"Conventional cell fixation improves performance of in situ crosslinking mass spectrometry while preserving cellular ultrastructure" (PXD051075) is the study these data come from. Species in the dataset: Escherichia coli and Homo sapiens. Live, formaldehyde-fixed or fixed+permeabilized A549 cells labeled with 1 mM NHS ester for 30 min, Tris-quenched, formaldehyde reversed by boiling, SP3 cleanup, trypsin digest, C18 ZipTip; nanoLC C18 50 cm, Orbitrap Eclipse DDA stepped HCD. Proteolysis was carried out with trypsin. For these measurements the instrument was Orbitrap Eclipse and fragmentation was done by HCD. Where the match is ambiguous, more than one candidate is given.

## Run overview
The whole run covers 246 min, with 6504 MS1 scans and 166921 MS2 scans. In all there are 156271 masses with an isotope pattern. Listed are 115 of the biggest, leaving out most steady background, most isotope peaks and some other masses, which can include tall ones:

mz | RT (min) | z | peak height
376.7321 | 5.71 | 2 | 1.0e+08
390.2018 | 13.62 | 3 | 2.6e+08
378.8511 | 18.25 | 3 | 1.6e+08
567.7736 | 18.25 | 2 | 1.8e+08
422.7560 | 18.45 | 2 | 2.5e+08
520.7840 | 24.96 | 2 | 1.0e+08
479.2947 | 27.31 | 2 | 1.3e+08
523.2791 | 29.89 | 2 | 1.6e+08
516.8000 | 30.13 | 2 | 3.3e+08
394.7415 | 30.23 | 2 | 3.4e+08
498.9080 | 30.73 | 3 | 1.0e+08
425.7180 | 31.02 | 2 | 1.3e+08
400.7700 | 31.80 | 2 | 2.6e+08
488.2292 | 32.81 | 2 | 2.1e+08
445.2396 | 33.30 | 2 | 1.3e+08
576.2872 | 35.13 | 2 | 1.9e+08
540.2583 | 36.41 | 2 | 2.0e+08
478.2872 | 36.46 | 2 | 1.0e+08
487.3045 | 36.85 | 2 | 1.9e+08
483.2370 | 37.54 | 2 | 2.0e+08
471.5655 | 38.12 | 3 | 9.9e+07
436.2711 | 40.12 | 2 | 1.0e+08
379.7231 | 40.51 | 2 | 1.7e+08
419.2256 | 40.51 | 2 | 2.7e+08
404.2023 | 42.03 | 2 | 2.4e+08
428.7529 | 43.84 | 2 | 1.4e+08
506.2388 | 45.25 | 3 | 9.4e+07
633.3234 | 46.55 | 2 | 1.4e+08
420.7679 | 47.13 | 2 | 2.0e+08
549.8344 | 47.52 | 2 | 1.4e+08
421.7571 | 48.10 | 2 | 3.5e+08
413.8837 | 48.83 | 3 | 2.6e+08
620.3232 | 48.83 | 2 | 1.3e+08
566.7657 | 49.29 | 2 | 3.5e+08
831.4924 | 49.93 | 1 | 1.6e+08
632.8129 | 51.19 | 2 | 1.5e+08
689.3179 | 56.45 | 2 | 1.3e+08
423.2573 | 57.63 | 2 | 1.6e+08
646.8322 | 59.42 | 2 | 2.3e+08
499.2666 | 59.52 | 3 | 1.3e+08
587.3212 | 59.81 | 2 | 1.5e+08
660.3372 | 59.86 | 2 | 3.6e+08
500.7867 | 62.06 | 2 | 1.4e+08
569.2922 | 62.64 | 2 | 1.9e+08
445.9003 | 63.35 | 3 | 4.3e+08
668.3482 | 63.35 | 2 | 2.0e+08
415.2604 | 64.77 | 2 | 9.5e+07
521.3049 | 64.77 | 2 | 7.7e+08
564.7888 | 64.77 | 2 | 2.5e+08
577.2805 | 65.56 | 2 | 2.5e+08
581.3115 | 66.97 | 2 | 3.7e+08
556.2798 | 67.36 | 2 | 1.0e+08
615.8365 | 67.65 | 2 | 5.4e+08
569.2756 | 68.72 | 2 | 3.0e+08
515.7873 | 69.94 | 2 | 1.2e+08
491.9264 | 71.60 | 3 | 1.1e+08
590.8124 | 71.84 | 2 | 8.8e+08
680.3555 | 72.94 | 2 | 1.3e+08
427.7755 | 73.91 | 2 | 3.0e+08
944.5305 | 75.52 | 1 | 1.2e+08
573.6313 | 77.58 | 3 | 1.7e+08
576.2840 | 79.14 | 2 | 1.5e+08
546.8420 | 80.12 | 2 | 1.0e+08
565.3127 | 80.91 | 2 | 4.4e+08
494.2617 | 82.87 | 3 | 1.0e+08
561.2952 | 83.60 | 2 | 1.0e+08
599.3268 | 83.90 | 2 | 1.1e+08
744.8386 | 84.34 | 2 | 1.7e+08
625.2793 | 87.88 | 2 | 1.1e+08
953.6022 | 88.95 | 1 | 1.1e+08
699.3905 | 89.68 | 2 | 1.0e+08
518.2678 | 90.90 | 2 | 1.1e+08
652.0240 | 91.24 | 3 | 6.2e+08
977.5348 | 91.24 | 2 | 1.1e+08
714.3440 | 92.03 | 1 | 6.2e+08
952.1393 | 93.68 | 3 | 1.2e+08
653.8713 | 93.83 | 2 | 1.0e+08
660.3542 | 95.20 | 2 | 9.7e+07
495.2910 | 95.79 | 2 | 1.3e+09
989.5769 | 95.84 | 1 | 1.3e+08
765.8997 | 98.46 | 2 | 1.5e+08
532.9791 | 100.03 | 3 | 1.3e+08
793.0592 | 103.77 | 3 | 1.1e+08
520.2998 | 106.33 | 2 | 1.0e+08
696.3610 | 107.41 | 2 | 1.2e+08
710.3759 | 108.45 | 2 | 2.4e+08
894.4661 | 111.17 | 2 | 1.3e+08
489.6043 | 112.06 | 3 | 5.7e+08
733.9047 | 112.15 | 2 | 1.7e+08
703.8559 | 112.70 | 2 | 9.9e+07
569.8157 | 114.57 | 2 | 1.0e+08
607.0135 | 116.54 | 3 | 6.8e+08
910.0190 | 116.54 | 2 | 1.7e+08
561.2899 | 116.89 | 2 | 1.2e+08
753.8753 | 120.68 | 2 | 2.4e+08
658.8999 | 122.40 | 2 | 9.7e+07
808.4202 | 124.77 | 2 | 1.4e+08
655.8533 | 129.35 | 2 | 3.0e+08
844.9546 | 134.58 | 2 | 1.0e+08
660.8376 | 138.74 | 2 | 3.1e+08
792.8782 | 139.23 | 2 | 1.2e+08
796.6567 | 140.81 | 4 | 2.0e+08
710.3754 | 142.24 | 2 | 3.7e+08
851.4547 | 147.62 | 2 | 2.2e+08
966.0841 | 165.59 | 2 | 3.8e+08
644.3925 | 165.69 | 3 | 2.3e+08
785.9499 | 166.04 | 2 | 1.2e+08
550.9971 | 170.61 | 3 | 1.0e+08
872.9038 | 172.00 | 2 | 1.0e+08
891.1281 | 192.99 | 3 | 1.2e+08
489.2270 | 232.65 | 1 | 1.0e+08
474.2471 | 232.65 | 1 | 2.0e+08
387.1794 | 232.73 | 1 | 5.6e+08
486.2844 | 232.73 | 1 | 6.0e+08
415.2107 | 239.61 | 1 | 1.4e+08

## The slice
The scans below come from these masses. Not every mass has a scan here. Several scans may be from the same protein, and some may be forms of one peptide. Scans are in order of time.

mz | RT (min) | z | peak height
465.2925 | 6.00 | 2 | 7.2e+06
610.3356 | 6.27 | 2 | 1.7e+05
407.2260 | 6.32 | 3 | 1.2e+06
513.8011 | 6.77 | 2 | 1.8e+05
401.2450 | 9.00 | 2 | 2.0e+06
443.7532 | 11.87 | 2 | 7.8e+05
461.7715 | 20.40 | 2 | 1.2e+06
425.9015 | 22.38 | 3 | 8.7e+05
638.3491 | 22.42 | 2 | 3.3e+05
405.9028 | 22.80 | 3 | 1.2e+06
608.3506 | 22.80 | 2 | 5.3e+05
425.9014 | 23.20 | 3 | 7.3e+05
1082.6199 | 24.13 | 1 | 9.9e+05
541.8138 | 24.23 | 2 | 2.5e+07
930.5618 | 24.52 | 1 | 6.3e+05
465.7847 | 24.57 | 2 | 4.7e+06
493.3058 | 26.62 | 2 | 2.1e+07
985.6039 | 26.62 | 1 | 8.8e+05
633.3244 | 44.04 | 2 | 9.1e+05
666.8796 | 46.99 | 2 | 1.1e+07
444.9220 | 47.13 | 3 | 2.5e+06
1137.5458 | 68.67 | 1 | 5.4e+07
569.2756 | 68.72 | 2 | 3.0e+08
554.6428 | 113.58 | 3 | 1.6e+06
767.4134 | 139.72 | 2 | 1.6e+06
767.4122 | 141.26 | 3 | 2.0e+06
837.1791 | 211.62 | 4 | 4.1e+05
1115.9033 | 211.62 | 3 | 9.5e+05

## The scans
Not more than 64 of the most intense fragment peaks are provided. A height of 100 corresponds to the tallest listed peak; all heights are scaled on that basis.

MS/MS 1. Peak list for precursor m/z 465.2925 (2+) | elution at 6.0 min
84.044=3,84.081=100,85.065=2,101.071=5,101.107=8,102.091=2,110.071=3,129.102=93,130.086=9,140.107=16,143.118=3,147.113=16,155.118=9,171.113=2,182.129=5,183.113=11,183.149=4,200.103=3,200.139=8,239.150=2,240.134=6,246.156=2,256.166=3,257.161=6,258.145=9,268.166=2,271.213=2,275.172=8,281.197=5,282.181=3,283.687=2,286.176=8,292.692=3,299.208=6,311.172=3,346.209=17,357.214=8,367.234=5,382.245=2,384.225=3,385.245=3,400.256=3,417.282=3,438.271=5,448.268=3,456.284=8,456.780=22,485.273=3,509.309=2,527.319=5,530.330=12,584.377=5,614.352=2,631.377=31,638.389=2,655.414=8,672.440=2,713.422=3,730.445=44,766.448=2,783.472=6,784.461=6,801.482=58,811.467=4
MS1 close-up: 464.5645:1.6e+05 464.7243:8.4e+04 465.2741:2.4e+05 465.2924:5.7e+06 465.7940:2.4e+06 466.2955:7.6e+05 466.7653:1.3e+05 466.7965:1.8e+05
Peptide candidates:
* KAVTK(prop)AQK - probable, 90%
Source protein: Histone H2B type 1-K (H2BC12, O60814) (or a close relative)
Peak labels:
  84.044 immonium Q-NH3
  84.081 immonium K-NH3
  101.071 immonium Q
  101.107 a1
  129.102 y1-H2O
  130.086 y1-NH3
  143.118 internal-AV-CO
  147.113 y1
  171.113 internal-AV
  182.129 b2-H2O
  183.113 b2-NH3
  200.103 internal-AQ
  200.139 b2
  256.166 internal-K(prop)A
  257.161 y2-H2O
  258.145 y2-NH3
  268.166 internal-TK(prop)-H2O
  271.213 a3
  275.172 y2
  281.197 b3-H2O
  282.181 b3-NH3
  283.687 b5-H2O^2
  286.176 internal-TK(prop)
  292.692 b5^2
  299.208 b3
  346.209 y3
  357.214 y6-NH3^2
  367.234 internal-VTK(prop)-H2O
  382.245 b4-H2O
  384.225 internal-K(prop)AQ
  385.245 internal-VTK(prop)
  400.256 b4
  456.284 parent-H2O^2
  456.780 parent-NH3^2
  485.273 internal-TK(prop)AQ
  530.330 y4
  584.377 b5
  614.352 y5-NH3
  631.377 y5
  638.389 b6-NH3
  655.414 b6
  713.422 y6-NH3
  730.445 y6
  766.448 b7-NH3
  783.472 b7
  784.461 y7-NH3
  801.482 y7

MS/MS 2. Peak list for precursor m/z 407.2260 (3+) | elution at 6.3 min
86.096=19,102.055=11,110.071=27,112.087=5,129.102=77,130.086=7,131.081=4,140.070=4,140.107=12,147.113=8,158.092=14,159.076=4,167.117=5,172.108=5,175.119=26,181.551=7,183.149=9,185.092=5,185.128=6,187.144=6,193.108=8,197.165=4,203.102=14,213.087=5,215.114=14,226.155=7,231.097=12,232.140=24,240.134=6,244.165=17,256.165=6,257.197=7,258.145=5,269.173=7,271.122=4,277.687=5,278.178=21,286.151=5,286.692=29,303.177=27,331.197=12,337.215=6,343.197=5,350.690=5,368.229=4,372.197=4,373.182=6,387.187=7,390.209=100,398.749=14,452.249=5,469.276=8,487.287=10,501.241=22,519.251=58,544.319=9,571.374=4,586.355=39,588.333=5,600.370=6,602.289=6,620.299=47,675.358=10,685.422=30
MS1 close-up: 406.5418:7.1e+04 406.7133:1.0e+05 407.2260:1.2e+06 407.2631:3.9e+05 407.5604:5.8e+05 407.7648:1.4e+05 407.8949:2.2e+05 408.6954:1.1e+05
Peptide candidates:
* KKETITESAGR - confident, 99%
Source protein: Calcium load-activated calcium channel (TMCO1, Q9UM00)
Peak labels:
  86.096 immonium L/I
  102.055 immonium E
  112.087 immonium R-NH3
  129.102 b2^2
  131.081 internal-SA-CO
  158.092 y1-NH3
  159.076 internal-SA
  175.119 y1
  203.102 internal-ET-CO
  213.087 internal-ET-H2O
  215.114 y2-NH3
  231.097 internal-ET
  232.140 y2
  240.134 internal-KE-H2O
  257.197 b2
  258.145 internal-KE
  286.151 y3-NH3
  303.177 y3
  368.229 b3-H2O
  372.197 y4-H2O
  373.182 y4-NH3
  390.209 y4
  469.276 b4-H2O
  487.287 b4
  501.241 y5-H2O
  519.251 y5
  600.370 b5
  602.289 y6-H2O
  620.299 y6

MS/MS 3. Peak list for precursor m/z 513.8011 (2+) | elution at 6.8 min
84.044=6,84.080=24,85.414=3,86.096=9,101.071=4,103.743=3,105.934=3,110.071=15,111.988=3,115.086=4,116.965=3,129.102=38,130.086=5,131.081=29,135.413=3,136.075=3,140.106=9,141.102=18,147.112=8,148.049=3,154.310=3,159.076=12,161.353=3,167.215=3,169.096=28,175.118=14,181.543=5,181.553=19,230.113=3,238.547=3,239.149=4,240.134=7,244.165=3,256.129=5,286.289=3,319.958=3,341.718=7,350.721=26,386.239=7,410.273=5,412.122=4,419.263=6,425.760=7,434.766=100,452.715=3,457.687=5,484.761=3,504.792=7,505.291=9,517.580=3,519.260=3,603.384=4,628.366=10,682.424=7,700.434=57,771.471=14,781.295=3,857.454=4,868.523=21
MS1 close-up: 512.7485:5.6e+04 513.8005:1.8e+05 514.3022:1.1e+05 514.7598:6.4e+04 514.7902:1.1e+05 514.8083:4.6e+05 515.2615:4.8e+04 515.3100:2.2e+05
Peptide candidates:
* SAPAPK(prop)KGSK - probable, 85%
Source protein: Histone H2B type 1-K (H2BC12, O60814) (or a close relative)
Peak labels:
  84.080 immonium K-NH3
  129.102 y1-H2O
  130.086 y1-NH3
  131.081 a2
  141.102 internal-AP-CO
  147.112 y1
  159.076 b2
  169.096 internal-AP
  240.134 internal-APA
  256.129 b3
  341.718 y6-H2O^2
  350.721 y6^2
  386.239 y7^2
  410.273 internal-PK(prop)K
  419.263 y4
  425.760 y8-H2O^2
  434.766 y8^2
  504.792 parent-H2O^2
  505.291 parent-NH3^2
  603.384 y5
  682.424 y6-H2O
  700.434 y6
  771.471 y7
  868.523 y8

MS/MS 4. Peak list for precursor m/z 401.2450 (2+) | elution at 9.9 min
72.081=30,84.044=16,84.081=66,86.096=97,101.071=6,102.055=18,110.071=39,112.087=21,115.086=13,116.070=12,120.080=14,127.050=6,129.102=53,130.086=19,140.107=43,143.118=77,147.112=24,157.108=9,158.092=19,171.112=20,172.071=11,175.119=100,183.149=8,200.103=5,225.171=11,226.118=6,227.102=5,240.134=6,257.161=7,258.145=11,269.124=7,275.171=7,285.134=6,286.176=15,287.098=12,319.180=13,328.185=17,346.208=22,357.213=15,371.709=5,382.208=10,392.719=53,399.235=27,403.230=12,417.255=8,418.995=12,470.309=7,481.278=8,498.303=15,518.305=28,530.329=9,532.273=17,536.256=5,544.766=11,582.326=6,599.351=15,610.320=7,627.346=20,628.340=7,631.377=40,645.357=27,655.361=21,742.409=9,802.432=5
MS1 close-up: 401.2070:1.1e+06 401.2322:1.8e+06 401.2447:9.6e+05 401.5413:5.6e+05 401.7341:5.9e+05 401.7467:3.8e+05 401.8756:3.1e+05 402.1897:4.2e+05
Against scan 1, the neutral mass is about 128.10 Da lighter. Recurring here: that scan's y1, y2, y3, y4 and y5. Shifted by that mass: scan 1's b3 to 171.112 (b2 here).
Peptide candidates:
* AVTK(prop)AQK - probable, 90%
Source protein: Histone H2B type 1-K (H2BC12, O60814) (or a close relative)
Peak labels:
  72.081 immonium V
  84.044 immonium Q-NH3
  84.081 immonium K-NH3
  101.071 immonium Q
  129.102 y1-H2O
  130.086 y1-NH3
  143.118 a2
  147.112 y1
  171.112 b2
  257.161 y2-H2O
  258.145 y2-NH3
  275.171 y2
  346.208 y3
  357.213 y6-NH3^2
  530.329 y4
  631.377 y5

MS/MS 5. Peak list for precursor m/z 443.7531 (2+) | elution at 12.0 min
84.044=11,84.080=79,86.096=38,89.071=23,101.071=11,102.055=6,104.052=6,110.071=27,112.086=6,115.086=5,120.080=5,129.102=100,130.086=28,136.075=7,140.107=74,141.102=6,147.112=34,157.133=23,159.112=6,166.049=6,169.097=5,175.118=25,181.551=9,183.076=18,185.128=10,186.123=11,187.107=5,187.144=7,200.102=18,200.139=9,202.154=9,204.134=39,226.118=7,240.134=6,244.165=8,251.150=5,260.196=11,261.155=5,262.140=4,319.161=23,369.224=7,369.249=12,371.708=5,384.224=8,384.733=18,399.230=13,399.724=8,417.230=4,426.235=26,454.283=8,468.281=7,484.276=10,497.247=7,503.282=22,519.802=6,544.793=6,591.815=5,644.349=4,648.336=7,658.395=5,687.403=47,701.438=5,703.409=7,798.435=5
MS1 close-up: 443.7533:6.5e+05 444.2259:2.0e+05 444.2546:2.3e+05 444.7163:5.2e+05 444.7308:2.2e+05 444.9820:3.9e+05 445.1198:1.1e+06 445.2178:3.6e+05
Peptide candidates:
* AQK(prop)K(prop)DGK - probable, 90%
Source protein: Histone H2B type 1-K (H2BC12, O60814) (or a close relative)
Peak labels:
  84.044 immonium Q-NH3
  84.080 immonium K-NH3
  101.071 immonium Q
  129.102 y1-H2O
  130.086 y1-NH3
  147.112 y1
  183.076 b2-NH3
  186.123 y2-H2O
  187.107 y2-NH3
  200.102 b2
  204.134 y2
  319.161 y3
  384.224 b3
  399.230 y6-H2O^2
  399.724 y6-NH3^2
  484.276 internal-K(prop)K(prop)D
  503.282 y4
  687.403 y5
  798.435 y6-NH3

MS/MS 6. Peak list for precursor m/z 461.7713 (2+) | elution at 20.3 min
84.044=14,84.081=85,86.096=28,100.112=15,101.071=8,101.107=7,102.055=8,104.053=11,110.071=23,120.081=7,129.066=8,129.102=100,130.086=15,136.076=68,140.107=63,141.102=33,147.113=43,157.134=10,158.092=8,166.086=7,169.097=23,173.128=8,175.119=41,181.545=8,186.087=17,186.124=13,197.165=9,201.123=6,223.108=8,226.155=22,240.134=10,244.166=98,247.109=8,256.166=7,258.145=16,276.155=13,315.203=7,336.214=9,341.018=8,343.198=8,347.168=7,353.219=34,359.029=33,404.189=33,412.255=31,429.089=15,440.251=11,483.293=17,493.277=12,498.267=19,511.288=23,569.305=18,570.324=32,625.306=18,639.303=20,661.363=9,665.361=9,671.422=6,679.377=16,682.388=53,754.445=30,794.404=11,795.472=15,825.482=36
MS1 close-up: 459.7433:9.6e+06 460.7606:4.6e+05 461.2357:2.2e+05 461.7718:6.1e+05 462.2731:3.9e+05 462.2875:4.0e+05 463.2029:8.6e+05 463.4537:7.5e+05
Peptide candidates:
* PAK(prop)SAPAPK - probable, 90%
Source protein: Histone H2B type 1-K (H2BC12, O60814) (or a close relative)
Peak labels:
  84.081 immonium K-NH3
  101.107 immonium K
  129.102 y1-H2O
  130.086 y1-NH3
  141.102 a2
  147.113 y1
  169.097 b2
  226.155 y2-H2O
  240.134 internal-APA
  244.166 y2
  315.203 y3
  343.198 internal-AK(prop)S
  353.219 b3
  412.255 y4
  440.251 b4
  483.293 y5
  493.277 b5-H2O
  511.288 b5
  570.324 y6
  661.363 b7-H2O
  679.377 b7
  754.445 y7
  825.482 y8

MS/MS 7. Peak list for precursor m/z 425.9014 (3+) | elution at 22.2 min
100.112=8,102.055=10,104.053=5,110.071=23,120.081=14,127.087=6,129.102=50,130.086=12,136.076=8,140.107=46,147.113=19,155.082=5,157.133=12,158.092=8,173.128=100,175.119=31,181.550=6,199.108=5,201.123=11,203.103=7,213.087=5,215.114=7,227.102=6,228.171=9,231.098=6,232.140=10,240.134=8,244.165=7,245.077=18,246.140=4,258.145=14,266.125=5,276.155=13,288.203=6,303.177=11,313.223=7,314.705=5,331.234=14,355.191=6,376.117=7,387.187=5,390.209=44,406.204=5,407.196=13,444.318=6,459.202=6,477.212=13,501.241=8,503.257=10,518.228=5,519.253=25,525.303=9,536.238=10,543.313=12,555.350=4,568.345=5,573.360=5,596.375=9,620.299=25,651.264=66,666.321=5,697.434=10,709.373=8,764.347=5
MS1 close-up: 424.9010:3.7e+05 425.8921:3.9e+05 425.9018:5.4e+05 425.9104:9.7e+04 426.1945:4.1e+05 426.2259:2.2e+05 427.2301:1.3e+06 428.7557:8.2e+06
Compared with scan 2, the neutral mass is about 56.03 Da heavier. Shared peaks include scan 2's y1, y2, y3, y4, y5 and y6. Shifted by that mass: that scan's b2 to 313.223, b4 to 543.313.
Peptide candidates:
* KK(prop)ETITESAGR - probable, 85%
Source protein: Calcium load-activated calcium channel (TMCO1, Q9UM00)
Peak labels:
  102.055 immonium E
  158.092 y1-NH3
  175.119 y1
  215.114 y2-NH3
  232.140 y2
  303.177 y3
  313.223 b2
  390.209 y4
  501.241 y5-H2O
  519.253 y5
  525.303 b4-H2O
  543.313 b4
  620.299 y6

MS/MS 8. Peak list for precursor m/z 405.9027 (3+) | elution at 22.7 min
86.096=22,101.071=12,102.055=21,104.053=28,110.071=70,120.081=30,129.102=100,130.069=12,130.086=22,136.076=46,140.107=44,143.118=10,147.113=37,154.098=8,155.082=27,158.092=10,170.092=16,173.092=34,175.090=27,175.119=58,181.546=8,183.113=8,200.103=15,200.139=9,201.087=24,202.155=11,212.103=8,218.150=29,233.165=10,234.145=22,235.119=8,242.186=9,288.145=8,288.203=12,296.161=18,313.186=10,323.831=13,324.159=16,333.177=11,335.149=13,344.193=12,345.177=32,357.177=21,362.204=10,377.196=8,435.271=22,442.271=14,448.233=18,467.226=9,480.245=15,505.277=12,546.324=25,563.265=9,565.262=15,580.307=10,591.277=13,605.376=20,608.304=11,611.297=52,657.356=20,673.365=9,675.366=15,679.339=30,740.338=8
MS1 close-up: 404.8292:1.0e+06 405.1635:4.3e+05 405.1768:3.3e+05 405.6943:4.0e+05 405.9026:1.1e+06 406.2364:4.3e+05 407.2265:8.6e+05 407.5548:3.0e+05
Peptide candidates:
* LKAEVEK(prop)QSK - probable, 90%
Source protein: Calcium load-activated calcium channel (TMCO1, Q9UM00)
Peak labels:
  86.096 immonium L/I
  101.071 immonium Q
  102.055 immonium E
  129.102 y1-H2O
  130.086 y1-NH3
  147.113 y1
  173.092 y3-NH3^2
  234.145 y2
  242.186 b2
  344.193 y3-H2O
  345.177 y3-NH3
  362.204 y3
  546.324 y4
  657.356 y5-H2O
  675.366 y5

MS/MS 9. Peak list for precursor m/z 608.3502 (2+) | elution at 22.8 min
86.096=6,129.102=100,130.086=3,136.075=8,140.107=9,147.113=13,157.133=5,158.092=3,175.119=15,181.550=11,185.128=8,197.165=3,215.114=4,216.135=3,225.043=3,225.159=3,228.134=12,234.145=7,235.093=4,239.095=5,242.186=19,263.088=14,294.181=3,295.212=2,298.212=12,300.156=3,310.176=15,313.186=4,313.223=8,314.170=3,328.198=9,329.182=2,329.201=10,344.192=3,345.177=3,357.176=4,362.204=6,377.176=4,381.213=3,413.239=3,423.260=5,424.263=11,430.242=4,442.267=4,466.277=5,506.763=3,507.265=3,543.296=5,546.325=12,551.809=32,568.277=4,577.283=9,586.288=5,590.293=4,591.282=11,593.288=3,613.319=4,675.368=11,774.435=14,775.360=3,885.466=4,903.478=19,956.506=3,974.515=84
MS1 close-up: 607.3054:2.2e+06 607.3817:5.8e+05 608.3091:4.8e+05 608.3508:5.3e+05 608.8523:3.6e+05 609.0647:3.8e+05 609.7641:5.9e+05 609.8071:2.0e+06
Same neutral mass as scan 8, in a different charge state and at about the same time. The peaks in common include scan 8's b2, y1, y2, y3, y4 and y5.
Peptide candidates:
* LKAEVEK(prop)QSK - probable, 90%
Source protein: Calcium load-activated calcium channel (TMCO1, Q9UM00)
Peak labels:
  86.096 immonium L/I
  129.102 y1-H2O
  130.086 y1-NH3
  147.113 y1
  216.135 y2-H2O
  225.159 b2-NH3
  234.145 y2
  242.186 b2
  295.212 b3-H2O
  300.156 internal-AEV
  313.186 internal-K(prop)Q
  313.223 b3
  314.170 internal-EK(prop)
  329.182 y5-H2O^2
  344.192 y3-H2O
  345.177 y3-NH3
  362.204 y3
  413.239 internal-VEK(prop)
  442.267 b4
  543.296 y9-NH3^2
  546.325 y4
  551.809 y9^2
  675.368 y5
  774.435 y6
  885.466 y7-H2O
  903.478 y7
  956.506 y8-H2O
  974.515 y8

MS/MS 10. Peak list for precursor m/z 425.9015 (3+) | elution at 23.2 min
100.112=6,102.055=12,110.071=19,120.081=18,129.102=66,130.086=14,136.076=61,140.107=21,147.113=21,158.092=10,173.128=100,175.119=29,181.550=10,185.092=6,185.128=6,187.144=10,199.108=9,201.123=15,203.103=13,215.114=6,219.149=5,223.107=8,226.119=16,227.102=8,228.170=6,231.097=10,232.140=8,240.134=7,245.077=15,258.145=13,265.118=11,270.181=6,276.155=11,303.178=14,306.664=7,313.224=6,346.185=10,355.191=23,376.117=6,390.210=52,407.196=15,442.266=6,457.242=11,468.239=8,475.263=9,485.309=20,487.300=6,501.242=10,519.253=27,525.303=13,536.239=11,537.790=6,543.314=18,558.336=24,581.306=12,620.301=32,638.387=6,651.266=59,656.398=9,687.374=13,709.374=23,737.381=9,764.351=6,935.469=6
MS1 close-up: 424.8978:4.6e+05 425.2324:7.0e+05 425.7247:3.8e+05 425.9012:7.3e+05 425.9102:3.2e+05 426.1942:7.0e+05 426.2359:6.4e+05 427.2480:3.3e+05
Same precursor as scan 7. Recurring here: that scan's b2, b4, y1, y2, y3, y4, y5 and y6.
Peptide candidates:
* KK(prop)ETITESAGR - likely, 80%
* K(prop)KETITESAGR - unlikely, 10%
Positional isomers that this scan does not fully resolve.
Source protein: Calcium load-activated calcium channel (TMCO1, Q9UM00)
Peak labels for the leading candidate:
  102.055 immonium E
  158.092 y1-NH3
  175.119 y1
  215.114 y2-NH3
  232.140 y2
  303.178 y3
  313.224 b2
  390.210 y4
  442.266 b3
  501.242 y5-H2O
  519.253 y5
  525.303 b4-H2O
  543.314 b4
  620.301 y6
  638.387 b5-H2O
  656.398 b5

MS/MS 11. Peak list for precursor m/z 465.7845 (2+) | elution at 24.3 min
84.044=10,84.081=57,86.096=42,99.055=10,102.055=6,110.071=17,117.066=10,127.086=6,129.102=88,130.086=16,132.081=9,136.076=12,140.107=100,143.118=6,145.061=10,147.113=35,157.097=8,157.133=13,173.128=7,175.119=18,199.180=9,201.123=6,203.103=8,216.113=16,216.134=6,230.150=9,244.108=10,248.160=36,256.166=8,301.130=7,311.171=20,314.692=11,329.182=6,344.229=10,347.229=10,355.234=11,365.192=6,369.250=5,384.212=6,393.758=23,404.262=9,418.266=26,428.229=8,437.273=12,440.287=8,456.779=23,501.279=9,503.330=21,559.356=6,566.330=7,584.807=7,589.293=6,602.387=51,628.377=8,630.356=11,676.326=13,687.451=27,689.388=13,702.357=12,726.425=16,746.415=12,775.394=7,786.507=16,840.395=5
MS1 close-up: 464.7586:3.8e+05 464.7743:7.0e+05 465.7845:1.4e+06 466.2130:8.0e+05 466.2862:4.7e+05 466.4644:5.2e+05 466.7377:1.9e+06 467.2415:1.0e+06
Peptide candidates:
* GSK(prop)K(prop)AVTK - probable, 90%
Source protein: Histone H2B type 1-K (H2BC12, O60814) (or a close relative)
Peak labels:
  84.081 immonium K-NH3
  117.066 a2
  129.102 y1-H2O
  130.086 y1-NH3
  145.061 b2
  147.113 y1
  201.123 y4-NH3^2
  230.150 y2-H2O
  248.160 y2
  311.171 b3-H2O
  329.182 b3
  347.229 y3
  355.234 internal-K(prop)AV
  393.758 y6^2
  418.266 y4
  437.273 y7^2
  440.287 internal-K(prop)K(prop)A
  456.779 parent-H2O^2
  566.330 b5-H2O
  602.387 y5
  786.507 y6

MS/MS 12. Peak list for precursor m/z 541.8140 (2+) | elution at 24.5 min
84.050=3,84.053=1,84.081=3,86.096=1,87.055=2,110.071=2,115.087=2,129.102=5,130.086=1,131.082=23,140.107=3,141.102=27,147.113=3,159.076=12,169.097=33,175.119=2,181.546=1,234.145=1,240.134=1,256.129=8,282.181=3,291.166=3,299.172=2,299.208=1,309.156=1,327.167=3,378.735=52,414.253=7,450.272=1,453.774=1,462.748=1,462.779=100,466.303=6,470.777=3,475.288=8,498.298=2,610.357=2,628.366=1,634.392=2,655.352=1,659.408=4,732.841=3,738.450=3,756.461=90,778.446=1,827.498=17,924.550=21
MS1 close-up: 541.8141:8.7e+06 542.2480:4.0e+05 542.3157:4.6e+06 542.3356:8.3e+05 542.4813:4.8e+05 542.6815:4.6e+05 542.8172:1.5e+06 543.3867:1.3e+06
Compared with scan 3, this peptide measures about 56.03 Da heavier. Shared peaks include that scan's b2, b3 and y1. Shifted by that mass, divided by the ion's charge: scan 3's y4 to 475.288, y5 to 659.408, y6 to 756.461, y6^2 to 378.735, y7 to 827.498.
Peptide candidates:
* SAPAPK(prop)K(prop)GSK - probable, 90%
Source protein: Histone H2B type 1-K (H2BC12, O60814) (or a close relative)
Peak labels:
  84.081 immonium K-NH3
  129.102 y1-H2O
  130.086 y1-NH3
  131.082 a2
  141.102 internal-AP-CO
  147.113 y1
  159.076 b2
  169.097 internal-AP
  234.145 y2
  240.134 internal-APA
  256.129 b3
  282.181 internal-PK(prop)
  291.166 y3
  299.172 a4
  309.156 b4-H2O
  327.167 b4
  378.735 y6^2
  414.253 y7^2
  450.272 internal-PAPK(prop)
  453.774 y8-H2O^2
  462.779 y8^2
  466.303 internal-PK(prop)K(prop)
  475.288 y4
  498.298 y9^2
  610.357 internal-PK(prop)K(prop)GS
  634.392 internal-PAPK(prop)K(prop)
  659.408 y5
  738.450 y6-H2O
  756.461 y6
  827.498 y7
  924.550 y8

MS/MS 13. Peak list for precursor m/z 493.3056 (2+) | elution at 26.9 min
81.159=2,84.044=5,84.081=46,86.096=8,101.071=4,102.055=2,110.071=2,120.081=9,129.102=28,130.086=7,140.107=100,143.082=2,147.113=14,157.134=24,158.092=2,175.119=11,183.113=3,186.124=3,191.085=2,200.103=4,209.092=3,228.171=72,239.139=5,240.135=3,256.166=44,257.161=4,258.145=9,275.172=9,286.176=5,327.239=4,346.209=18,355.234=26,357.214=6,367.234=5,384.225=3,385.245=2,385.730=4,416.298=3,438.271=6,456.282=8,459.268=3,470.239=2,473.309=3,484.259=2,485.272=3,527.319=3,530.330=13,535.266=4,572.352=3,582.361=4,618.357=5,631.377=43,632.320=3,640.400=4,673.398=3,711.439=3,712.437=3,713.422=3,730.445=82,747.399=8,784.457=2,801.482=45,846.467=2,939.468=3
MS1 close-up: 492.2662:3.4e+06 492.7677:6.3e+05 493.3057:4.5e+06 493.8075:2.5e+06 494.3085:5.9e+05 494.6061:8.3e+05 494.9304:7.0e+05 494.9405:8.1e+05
Against scan 1, the neutral mass is about 56.03 Da heavier. Recurring here: scan 1's y1, y2, y3, y4, y5, y6 and y7. Moved by the same mass: that scan's b2 to 256.166, b3 to 355.234, b4 to 456.282, b5 to 640.400, b6 to 711.439.
Peptide candidates:
* K(prop)AVTK(prop)AQK - probable, 90%
Source protein: Histone H2B type 1-K (H2BC12, O60814) (or a close relative)
Peak labels:
  84.044 immonium Q-NH3
  84.081 immonium K-NH3
  101.071 immonium Q
  129.102 y1-H2O
  130.086 y1-NH3
  147.113 y1
  157.134 a1
  200.103 internal-AQ
  228.171 a2
  239.139 b2-NH3
  256.166 b2
  257.161 y2-H2O
  258.145 y2-NH3
  275.172 y2
  286.176 internal-TK(prop)
  327.239 a3
  346.209 y3
  355.234 b3
  357.214 y6-NH3^2
  367.234 internal-VTK(prop)-H2O
  384.225 internal-K(prop)AQ
  385.245 internal-VTK(prop)
  438.271 b4-H2O
  456.282 b4
  485.272 internal-TK(prop)AQ
  530.330 y4
  631.377 y5
  640.400 b5
  711.439 b6
  712.437 y6-H2O
  713.422 y6-NH3
  730.445 y6
  784.457 y7-NH3
  801.482 y7

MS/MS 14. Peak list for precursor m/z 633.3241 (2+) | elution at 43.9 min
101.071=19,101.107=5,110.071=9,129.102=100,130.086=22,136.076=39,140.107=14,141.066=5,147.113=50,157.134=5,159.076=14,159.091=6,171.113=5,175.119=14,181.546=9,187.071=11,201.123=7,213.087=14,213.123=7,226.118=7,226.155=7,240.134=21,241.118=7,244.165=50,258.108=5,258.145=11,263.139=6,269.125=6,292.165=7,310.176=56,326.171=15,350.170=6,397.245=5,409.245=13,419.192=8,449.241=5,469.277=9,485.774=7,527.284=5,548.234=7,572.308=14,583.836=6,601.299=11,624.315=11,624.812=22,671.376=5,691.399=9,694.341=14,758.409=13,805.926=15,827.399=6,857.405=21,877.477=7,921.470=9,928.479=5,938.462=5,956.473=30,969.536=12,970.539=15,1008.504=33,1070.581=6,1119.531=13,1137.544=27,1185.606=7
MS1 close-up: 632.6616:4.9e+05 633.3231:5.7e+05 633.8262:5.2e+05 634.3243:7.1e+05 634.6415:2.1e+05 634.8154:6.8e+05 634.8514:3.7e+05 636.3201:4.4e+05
Peptide candidates:
* KESYSVYVYK - confident, 99%
Source protein: Histone H2B type 1-K (H2BC12, O60814) (or a close relative)
Peak labels:
  101.107 a1
  129.102 y1-H2O
  130.086 y1-NH3
  136.076 immonium Y
  147.113 y1
  240.134 b2-H2O
  241.118 b2-NH3
  258.145 b2
  263.139 internal-VY
  292.165 y2-H2O
  310.176 y2
  350.170 internal-YSV
  409.245 y3
  449.241 internal-SVYV
  572.308 y4
  624.315 parent-H2O^2
  624.812 parent-NH3^2
  671.376 y5
  694.341 b6
  758.409 y6
  857.405 b7
  921.470 y7
  928.479 a8
  938.462 b8-H2O
  956.473 b8
  1008.504 y8
  1119.531 b9
  1137.544 y9

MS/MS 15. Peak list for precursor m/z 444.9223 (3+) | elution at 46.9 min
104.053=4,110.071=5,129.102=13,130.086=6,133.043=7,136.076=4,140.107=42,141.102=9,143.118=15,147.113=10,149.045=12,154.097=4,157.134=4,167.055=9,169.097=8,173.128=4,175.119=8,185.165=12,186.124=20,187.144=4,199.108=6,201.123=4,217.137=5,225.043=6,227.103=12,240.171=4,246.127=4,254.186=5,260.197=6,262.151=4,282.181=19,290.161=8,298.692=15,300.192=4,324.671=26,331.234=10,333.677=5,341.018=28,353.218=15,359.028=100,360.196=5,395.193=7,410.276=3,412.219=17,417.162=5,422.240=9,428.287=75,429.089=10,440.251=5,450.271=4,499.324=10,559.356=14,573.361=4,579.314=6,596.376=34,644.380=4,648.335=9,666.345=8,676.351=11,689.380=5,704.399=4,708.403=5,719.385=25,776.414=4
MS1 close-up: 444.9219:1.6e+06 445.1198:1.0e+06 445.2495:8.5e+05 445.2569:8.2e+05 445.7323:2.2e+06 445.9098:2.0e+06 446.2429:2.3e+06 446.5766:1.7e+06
Peptide candidates:
* PEPAK(prop)SAPAPK(prop)K - probable, 90%
Source protein: Histone H2B type 1-K (H2BC12, O60814) (or a close relative)
Peak labels:
  129.102 y1-H2O
  130.086 y1-NH3
  147.113 y1
  199.108 a2
  227.103 b2
  290.161 b5^2
  298.692 y5^2
  324.671 b6-H2O^2
  331.234 y2
  333.677 b6^2
  353.218 internal-PAK(prop)
  395.193 b4
  410.276 y3-H2O
  428.287 y3
  440.251 internal-PAK(prop)S
  450.271 internal-PAPK(prop)
  499.324 y4
  579.314 b5
  596.376 y5
  648.335 b6-H2O
  666.345 b6

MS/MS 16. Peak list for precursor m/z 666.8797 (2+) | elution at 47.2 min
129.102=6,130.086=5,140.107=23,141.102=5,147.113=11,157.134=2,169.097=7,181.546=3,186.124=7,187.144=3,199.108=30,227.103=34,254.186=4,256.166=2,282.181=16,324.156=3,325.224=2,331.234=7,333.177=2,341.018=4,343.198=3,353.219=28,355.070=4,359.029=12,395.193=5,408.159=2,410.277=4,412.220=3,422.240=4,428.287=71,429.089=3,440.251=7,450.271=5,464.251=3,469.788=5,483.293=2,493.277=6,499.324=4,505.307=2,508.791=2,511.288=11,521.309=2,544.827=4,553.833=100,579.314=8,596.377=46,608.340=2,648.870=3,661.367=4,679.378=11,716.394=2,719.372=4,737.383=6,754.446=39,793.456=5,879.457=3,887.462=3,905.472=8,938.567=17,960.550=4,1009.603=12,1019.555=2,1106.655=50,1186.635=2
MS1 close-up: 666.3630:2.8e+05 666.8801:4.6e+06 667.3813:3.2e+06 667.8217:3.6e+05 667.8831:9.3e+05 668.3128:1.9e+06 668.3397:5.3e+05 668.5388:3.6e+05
The same neutral mass as scan 15, in a different charge state and at about the same time. The peaks in common include scan 15's b2, b4, b5, y1, y2, y3, y4 and y5.
Peptide candidates:
* PEPAK(prop)SAPAPK(prop)K - probable, 90%
Source protein: Histone H2B type 1-K (H2BC12, O60814) (or a close relative)
Peak labels:
  129.102 y1-H2O
  130.086 y1-NH3
  141.102 internal-PA-CO
  147.113 y1
  169.097 internal-PA
  199.108 a2
  227.103 b2
  254.186 internal-PK(prop)-CO
  256.166 internal-AK(prop)
  282.181 internal-PK(prop)
  324.156 b3
  331.234 y2
  343.198 internal-AK(prop)S
  353.219 internal-PAK(prop)
  395.193 b4
  410.277 y3-H2O
  428.287 y3
  440.251 internal-PAK(prop)S
  450.271 internal-PAPK(prop)
  469.788 y8^2
  499.324 y4
  505.307 y9^2
  511.288 internal-PAK(prop)SA
  544.827 y10-H2O^2
  553.833 y10^2
  579.314 b5
  596.377 y5
  608.340 internal-PAK(prop)SAP
  719.372 b7-H2O
  737.383 b7
  754.446 y7
  887.462 b9-H2O
  905.472 b9
  938.567 y8
  1009.603 y9
  1106.655 y10

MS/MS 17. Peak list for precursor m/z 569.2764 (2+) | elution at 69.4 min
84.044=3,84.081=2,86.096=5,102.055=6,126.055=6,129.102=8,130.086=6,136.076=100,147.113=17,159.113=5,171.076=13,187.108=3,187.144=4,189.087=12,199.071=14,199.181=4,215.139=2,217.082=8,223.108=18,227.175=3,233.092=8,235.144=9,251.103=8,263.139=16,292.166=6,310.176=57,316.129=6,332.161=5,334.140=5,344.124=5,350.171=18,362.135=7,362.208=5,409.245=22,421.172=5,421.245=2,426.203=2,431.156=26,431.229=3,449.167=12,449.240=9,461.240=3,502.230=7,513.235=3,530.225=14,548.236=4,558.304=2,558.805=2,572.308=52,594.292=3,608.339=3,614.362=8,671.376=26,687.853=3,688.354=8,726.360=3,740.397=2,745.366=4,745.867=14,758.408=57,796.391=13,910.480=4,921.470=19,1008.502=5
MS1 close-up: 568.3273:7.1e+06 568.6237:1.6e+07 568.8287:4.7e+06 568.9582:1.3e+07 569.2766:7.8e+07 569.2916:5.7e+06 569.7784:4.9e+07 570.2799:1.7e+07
Against scan 14, this peptide measures about 128.10 Da lighter. The peaks in common include that scan's y1, y2, y3, y4, y5, y6, y7 and y8.
Peptide candidates:
* ESYSVYVYK - confident, 99%
Source protein: Histone H2B type 1-K (H2BC12, O60814) (or a close relative)
Peak labels:
  84.044 immonium E-H2O
  84.081 immonium K-NH3
  102.055 a1
  129.102 y1-H2O
  130.086 y1-NH3
  136.076 immonium Y
  147.113 y1
  159.113 internal-SV-CO
  187.108 internal-SV
  189.087 a2
  199.071 b2-H2O
  217.082 b2
  223.108 internal-SY-CO
  233.092 internal-SY-H2O
  235.144 internal-VY-CO
  251.103 internal-SY
  263.139 internal-VY
  292.166 y2-H2O
  310.176 y2
  332.161 internal-YSV-H2O
  350.171 internal-YSV
  362.135 b3-H2O
  362.208 internal-VYV
  409.245 y3
  426.203 internal-YVY
  449.167 b4-H2O
  449.240 internal-SVYV
  461.240 y7^2
  513.235 internal-YSVY
  548.236 b5-H2O
  572.308 y4
  671.376 y5
  740.397 y6-H2O
  758.408 y6
  921.470 y7
  1008.502 y8

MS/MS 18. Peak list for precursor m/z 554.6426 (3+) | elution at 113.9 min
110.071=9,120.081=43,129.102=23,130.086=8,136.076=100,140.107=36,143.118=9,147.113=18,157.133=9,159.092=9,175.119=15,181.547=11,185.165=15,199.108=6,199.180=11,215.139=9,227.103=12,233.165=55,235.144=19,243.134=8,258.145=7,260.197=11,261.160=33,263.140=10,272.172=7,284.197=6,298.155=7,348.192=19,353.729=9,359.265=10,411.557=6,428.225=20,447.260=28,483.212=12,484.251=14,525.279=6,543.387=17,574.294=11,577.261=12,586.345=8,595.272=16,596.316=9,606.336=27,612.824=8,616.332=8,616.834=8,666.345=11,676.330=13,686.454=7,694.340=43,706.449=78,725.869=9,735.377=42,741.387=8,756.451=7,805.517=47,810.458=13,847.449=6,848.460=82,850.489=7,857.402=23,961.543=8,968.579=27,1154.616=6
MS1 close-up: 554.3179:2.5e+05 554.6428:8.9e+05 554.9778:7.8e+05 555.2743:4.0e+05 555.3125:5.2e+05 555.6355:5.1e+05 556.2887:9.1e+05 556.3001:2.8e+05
Compared with scan 14, this peptide measures about 396.27 Da heavier. Recurring here: that scan's b2, b6, b7 and y1. Shifted by that mass: that scan's y2 to 706.449 (y5 here), y3 to 805.517 (y6 here), y4 to 968.579 (y7 here).
Peptide candidates:
* KESYSVYVYK(prop)VLK - probable, 90%
Source protein: Histone H2B type 1-K (H2BC12, O60814) (or a close relative)
Peak labels:
  129.102 y1-H2O
  130.086 y1-NH3
  136.076 immonium Y
  147.113 y1
  258.145 b2
  260.197 y2
  353.729 y5^2
  359.265 y3
  447.260 internal-VYK(prop)
  543.387 y4
  577.261 b5-H2O
  595.272 b5
  666.345 a6
  676.330 b6-H2O
  694.340 b6
  706.449 y5
  805.517 y6
  857.402 b7
  968.579 y7

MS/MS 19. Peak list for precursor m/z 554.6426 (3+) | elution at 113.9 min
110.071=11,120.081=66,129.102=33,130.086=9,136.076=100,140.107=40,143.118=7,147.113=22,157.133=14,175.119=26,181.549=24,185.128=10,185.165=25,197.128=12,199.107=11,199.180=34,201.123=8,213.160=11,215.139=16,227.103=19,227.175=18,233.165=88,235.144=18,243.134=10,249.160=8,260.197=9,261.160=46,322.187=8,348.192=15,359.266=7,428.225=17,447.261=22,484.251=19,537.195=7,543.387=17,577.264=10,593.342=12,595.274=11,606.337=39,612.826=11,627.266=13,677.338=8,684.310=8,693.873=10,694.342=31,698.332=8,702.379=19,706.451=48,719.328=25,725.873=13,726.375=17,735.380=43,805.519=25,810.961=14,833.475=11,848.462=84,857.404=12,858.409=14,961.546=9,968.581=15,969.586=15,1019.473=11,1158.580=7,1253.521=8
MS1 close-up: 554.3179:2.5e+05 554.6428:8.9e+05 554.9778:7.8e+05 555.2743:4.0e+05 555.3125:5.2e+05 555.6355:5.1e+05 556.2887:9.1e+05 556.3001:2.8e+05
Same precursor as scan 18 and at about the same time. The peaks in common include scan 18's b7, y1, y2, y3, y4, y5, y6 and y7.
Peptide candidates:
* KESYSVYVYK(prop)VLK - probable, 90%
Source protein: Histone H2B type 1-K (H2BC12, O60814) (or a close relative)
Peak labels:
  129.102 y1-H2O
  130.086 y1-NH3
  136.076 immonium Y
  147.113 y1
  260.197 y2
  359.266 y3
  447.261 internal-VYK(prop)
  543.387 y4
  577.264 b5-H2O
  595.274 b5
  694.342 b6
  706.451 y5
  805.519 y6
  857.404 b7
  968.581 y7
  969.586 y7 M+1

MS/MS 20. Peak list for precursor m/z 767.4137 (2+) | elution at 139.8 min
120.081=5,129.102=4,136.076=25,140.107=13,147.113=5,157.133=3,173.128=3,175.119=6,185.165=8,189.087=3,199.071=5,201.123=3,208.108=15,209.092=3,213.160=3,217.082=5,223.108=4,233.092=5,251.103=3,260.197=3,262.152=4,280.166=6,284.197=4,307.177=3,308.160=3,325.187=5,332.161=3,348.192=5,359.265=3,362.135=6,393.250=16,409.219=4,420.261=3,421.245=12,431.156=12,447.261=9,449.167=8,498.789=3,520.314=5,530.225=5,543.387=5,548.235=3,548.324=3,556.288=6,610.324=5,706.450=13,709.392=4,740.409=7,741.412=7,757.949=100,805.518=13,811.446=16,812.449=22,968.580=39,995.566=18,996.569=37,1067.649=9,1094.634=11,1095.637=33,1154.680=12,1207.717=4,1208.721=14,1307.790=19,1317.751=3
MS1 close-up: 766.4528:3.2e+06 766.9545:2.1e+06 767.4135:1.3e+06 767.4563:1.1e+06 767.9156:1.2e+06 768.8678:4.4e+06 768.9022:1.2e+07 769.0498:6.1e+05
Against scan 18, this peptide measures about 128.09 Da lighter. The peaks in common include that scan's y1, y2, y3, y4, y5, y6 and y7.
Peptide candidates:
* ESYSVYVYK(prop)VLK - probable, 90%
Source protein: Histone H2B type 1-K (H2BC12, O60814) (or a close relative)
Peak labels:
  129.102 y1-H2O
  136.076 immonium Y
  147.113 y1
  189.087 a2
  199.071 b2-H2O
  217.082 b2
  260.197 y2
  359.265 y3
  362.135 b3-H2O
  447.261 internal-VYK(prop)
  449.167 b4-H2O
  543.387 y4
  548.235 b5-H2O
  610.324 internal-YVYK(prop)
  706.450 y5
  805.518 y6
  968.580 y7
  1067.649 y8
  1154.680 y9
  1317.751 y10

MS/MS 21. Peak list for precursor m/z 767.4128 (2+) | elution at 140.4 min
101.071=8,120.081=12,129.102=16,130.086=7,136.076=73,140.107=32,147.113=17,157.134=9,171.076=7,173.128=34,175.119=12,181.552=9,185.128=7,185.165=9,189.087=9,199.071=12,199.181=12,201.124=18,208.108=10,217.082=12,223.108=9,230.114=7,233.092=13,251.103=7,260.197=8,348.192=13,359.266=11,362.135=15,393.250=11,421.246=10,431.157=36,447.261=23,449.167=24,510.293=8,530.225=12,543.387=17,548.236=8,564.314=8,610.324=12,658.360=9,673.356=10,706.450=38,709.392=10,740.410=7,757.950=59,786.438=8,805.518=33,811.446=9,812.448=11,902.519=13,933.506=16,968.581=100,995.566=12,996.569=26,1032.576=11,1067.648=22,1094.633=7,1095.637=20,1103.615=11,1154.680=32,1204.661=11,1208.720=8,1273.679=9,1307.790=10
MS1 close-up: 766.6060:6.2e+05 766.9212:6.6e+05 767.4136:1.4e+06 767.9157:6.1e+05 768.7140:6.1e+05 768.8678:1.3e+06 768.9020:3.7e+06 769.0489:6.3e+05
The same precursor as scan 20. The peaks in common include scan 20's y2, y3, y4, y5, y6, y7, y8 and y9.
Peptide candidates:
* ESYSVYVYK(prop)VLK - probable, 90%
Source protein: Histone H2B type 1-K (H2BC12, O60814) (or a close relative)
Peak labels:
  129.102 y1-H2O
  130.086 y1-NH3
  136.076 immonium Y
  147.113 y1
  189.087 a2
  199.071 b2-H2O
  217.082 b2
  223.108 internal-SY-CO
  233.092 internal-SY-H2O
  251.103 internal-SY
  260.197 y2
  348.192 internal-YK(prop)
  359.266 y3
  362.135 b3-H2O
  447.261 internal-VYK(prop)
  449.167 b4-H2O
  543.387 y4
  548.236 b5-H2O
  610.324 internal-YVYK(prop)
  706.450 y5
  805.518 y6
  968.581 y7
  1067.648 y8
  1154.680 y9

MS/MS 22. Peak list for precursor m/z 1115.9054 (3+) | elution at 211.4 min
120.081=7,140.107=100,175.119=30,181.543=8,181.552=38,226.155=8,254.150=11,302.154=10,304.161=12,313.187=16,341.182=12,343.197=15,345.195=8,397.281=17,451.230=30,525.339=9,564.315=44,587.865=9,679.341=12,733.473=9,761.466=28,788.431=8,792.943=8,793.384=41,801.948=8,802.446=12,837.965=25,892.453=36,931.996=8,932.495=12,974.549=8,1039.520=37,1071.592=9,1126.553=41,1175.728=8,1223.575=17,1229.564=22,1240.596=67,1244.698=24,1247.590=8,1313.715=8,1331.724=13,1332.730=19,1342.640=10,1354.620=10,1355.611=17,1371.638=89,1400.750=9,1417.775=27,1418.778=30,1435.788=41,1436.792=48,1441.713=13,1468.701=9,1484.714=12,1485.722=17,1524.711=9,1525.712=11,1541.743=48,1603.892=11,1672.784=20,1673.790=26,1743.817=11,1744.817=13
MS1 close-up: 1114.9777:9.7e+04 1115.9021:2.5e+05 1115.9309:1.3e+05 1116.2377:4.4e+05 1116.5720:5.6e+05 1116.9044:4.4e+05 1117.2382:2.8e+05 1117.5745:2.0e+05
Peptide candidates:
* VLK(prop)QVHPDTGISSK(prop)AMGIMNSFVNDIFER - probable, 90%
Source protein: Histone H2B type 1-K (H2BC12, O60814) (or a close relative)
Peak labels:
  120.081 immonium F
  175.119 y1
  302.154 internal-MGI
  304.161 y2
  313.187 internal-K(prop)Q
  343.197 internal-SK(prop)A
  397.281 b3
  451.230 y3
  525.339 b4
  564.315 y4
  679.341 y5
  733.473 a6
  761.466 b6
  792.943 b14-H2O^2
  793.384 y6
  801.948 b14^2
  802.446 b14^2 M+1
  892.453 y7
  1039.520 y8
  1126.553 y9
  1223.575 y10-NH3
  1240.596 y10
  1244.698 b11
  1313.715 b12-H2O
  1331.724 b12
  1332.730 b12 M+1
  1354.620 y11-NH3
  1371.638 y11
  1400.750 b13-H2O
  1484.714 y12
  1485.722 y12 M+1
  1524.711 y13-NH3
  1525.712 y13-NH3 M+1
  1541.743 y13
  1672.784 y14
  1673.790 y14 M+1
  1743.817 y15
  1744.817 y15 M+1

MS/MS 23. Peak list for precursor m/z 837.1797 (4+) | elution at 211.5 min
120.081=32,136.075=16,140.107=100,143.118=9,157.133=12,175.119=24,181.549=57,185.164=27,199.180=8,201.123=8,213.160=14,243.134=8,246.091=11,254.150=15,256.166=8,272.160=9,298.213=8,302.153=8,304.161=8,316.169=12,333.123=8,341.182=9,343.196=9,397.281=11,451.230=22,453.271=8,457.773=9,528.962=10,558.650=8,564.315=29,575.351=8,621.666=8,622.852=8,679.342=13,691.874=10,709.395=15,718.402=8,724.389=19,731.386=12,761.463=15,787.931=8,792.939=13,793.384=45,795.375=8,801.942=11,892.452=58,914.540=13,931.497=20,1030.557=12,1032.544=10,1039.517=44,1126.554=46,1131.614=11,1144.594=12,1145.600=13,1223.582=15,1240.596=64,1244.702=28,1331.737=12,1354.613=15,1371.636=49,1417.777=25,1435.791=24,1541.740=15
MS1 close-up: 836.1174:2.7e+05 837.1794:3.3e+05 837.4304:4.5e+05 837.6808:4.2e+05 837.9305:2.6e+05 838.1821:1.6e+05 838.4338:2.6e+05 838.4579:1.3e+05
The same neutral mass as scan 22, at another charge and at about the same time. Recurring here: scan 22's y5, y6, y7, y8, y9, y10, y11 and y13.
Peptide candidates:
* VLK(prop)QVHPDTGISSK(prop)AMGIMNSFVNDIFER - probable, 90%
Source protein: Histone H2B type 1-K (H2BC12, O60814) (or a close relative)
Peak labels:
  120.081 immonium F
  175.119 y1
  185.164 a2
  201.123 internal-IS
  213.160 b2
  246.091 internal-MN
  254.150 internal-SK(prop)-H2O
  256.166 internal-K(prop)A
  272.160 internal-SK(prop)
  298.213 internal-LK(prop)
  302.153 internal-MGI
  304.161 y2
  333.123 internal-MNS
  343.196 internal-SK(prop)A
  397.281 b3
  451.230 y3
  558.650 b15^3
  564.315 y4
  622.852 b11^2
  679.342 y5
  761.463 b6
  792.939 b14-H2O^2
  793.384 y6
  801.942 b14^2
  892.452 y7
  931.497 b17^2
  1039.517 y8
  1126.554 y9
  1131.614 b10
  1240.596 y10
  1244.702 b11
  1331.737 b12
  1354.613 y11-NH3
  1371.636 y11
  1541.740 y13

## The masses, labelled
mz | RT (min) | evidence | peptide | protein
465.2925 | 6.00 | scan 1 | KAVTK(prop)AQK | H2BC12 (or a close relative)
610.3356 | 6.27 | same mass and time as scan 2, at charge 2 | KKETITESAGR | TMCO1
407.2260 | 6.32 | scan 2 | KKETITESAGR | TMCO1
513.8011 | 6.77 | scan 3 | SAPAPK(prop)KGSK | H2BC12 (or a close relative)
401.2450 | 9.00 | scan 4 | AVTK(prop)AQK | H2BC12 (or a close relative)
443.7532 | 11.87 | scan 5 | AQK(prop)K(prop)DGK | H2BC12 (or a close relative)
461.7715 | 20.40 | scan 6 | PAK(prop)SAPAPK | H2BC12 (or a close relative)
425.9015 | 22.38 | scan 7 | KK(prop)ETITESAGR | TMCO1
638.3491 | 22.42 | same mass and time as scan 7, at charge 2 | KK(prop)ETITESAGR | TMCO1
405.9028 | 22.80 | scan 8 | LKAEVEK(prop)QSK | TMCO1
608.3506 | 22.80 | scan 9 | LKAEVEK(prop)QSK | TMCO1
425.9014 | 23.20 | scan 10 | KK(prop)ETITESAGR (site uncertain) | TMCO1
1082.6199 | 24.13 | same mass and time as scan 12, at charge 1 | SAPAPK(prop)K(prop)GSK | H2BC12 (or a close relative)
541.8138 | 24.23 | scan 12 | SAPAPK(prop)K(prop)GSK | H2BC12 (or a close relative)
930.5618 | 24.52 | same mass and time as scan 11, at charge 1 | GSK(prop)K(prop)AVTK | H2BC12 (or a close relative)
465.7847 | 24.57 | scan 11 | GSK(prop)K(prop)AVTK | H2BC12 (or a close relative)
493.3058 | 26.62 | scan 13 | K(prop)AVTK(prop)AQK | H2BC12 (or a close relative)
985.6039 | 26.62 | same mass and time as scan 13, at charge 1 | K(prop)AVTK(prop)AQK | H2BC12 (or a close relative)
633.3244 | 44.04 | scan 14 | KESYSVYVYK | H2BC12 (or a close relative)
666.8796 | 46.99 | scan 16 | PEPAK(prop)SAPAPK(prop)K | H2BC12 (or a close relative)
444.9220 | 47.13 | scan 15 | PEPAK(prop)SAPAPK(prop)K | H2BC12 (or a close relative)
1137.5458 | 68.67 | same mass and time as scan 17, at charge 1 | ESYSVYVYK | H2BC12 (or a close relative)
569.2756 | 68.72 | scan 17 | ESYSVYVYK | H2BC12 (or a close relative)
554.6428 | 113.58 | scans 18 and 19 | KESYSVYVYK(prop)VLK | H2BC12 (or a close relative)
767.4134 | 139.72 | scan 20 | ESYSVYVYK(prop)VLK | H2BC12 (or a close relative)
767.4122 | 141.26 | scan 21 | ESYSVYVYK(prop)VLK | H2BC12 (or a close relative)
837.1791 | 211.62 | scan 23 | VLK(prop)QVHPDTGISSK(prop)AMGIMNSFVNDIFER | H2BC12 (or a close relative)
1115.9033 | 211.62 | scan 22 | VLK(prop)QVHPDTGISSK(prop)AMGIMNSFVNDIFER | H2BC12 (or a close relative)

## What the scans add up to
- Scans 1, 3, 4, 5, 6, 11, 12, 13, 14, 15, 16, 17, 18, 19, 20, 21, 22 and 23: 12 peptides of Histone H2B type 1-K (H2BC12, O60814). These scans cover residues 2-28 and 35-73 of its 126 residues. Each could also come from a close relative.
- Scans 2, 7, 8, 9 and 10: 2 peptides of Calcium load-activated calcium channel (TMCO1, Q9UM00). These scans cover residues 90-99 and 104-114 of its 239 residues.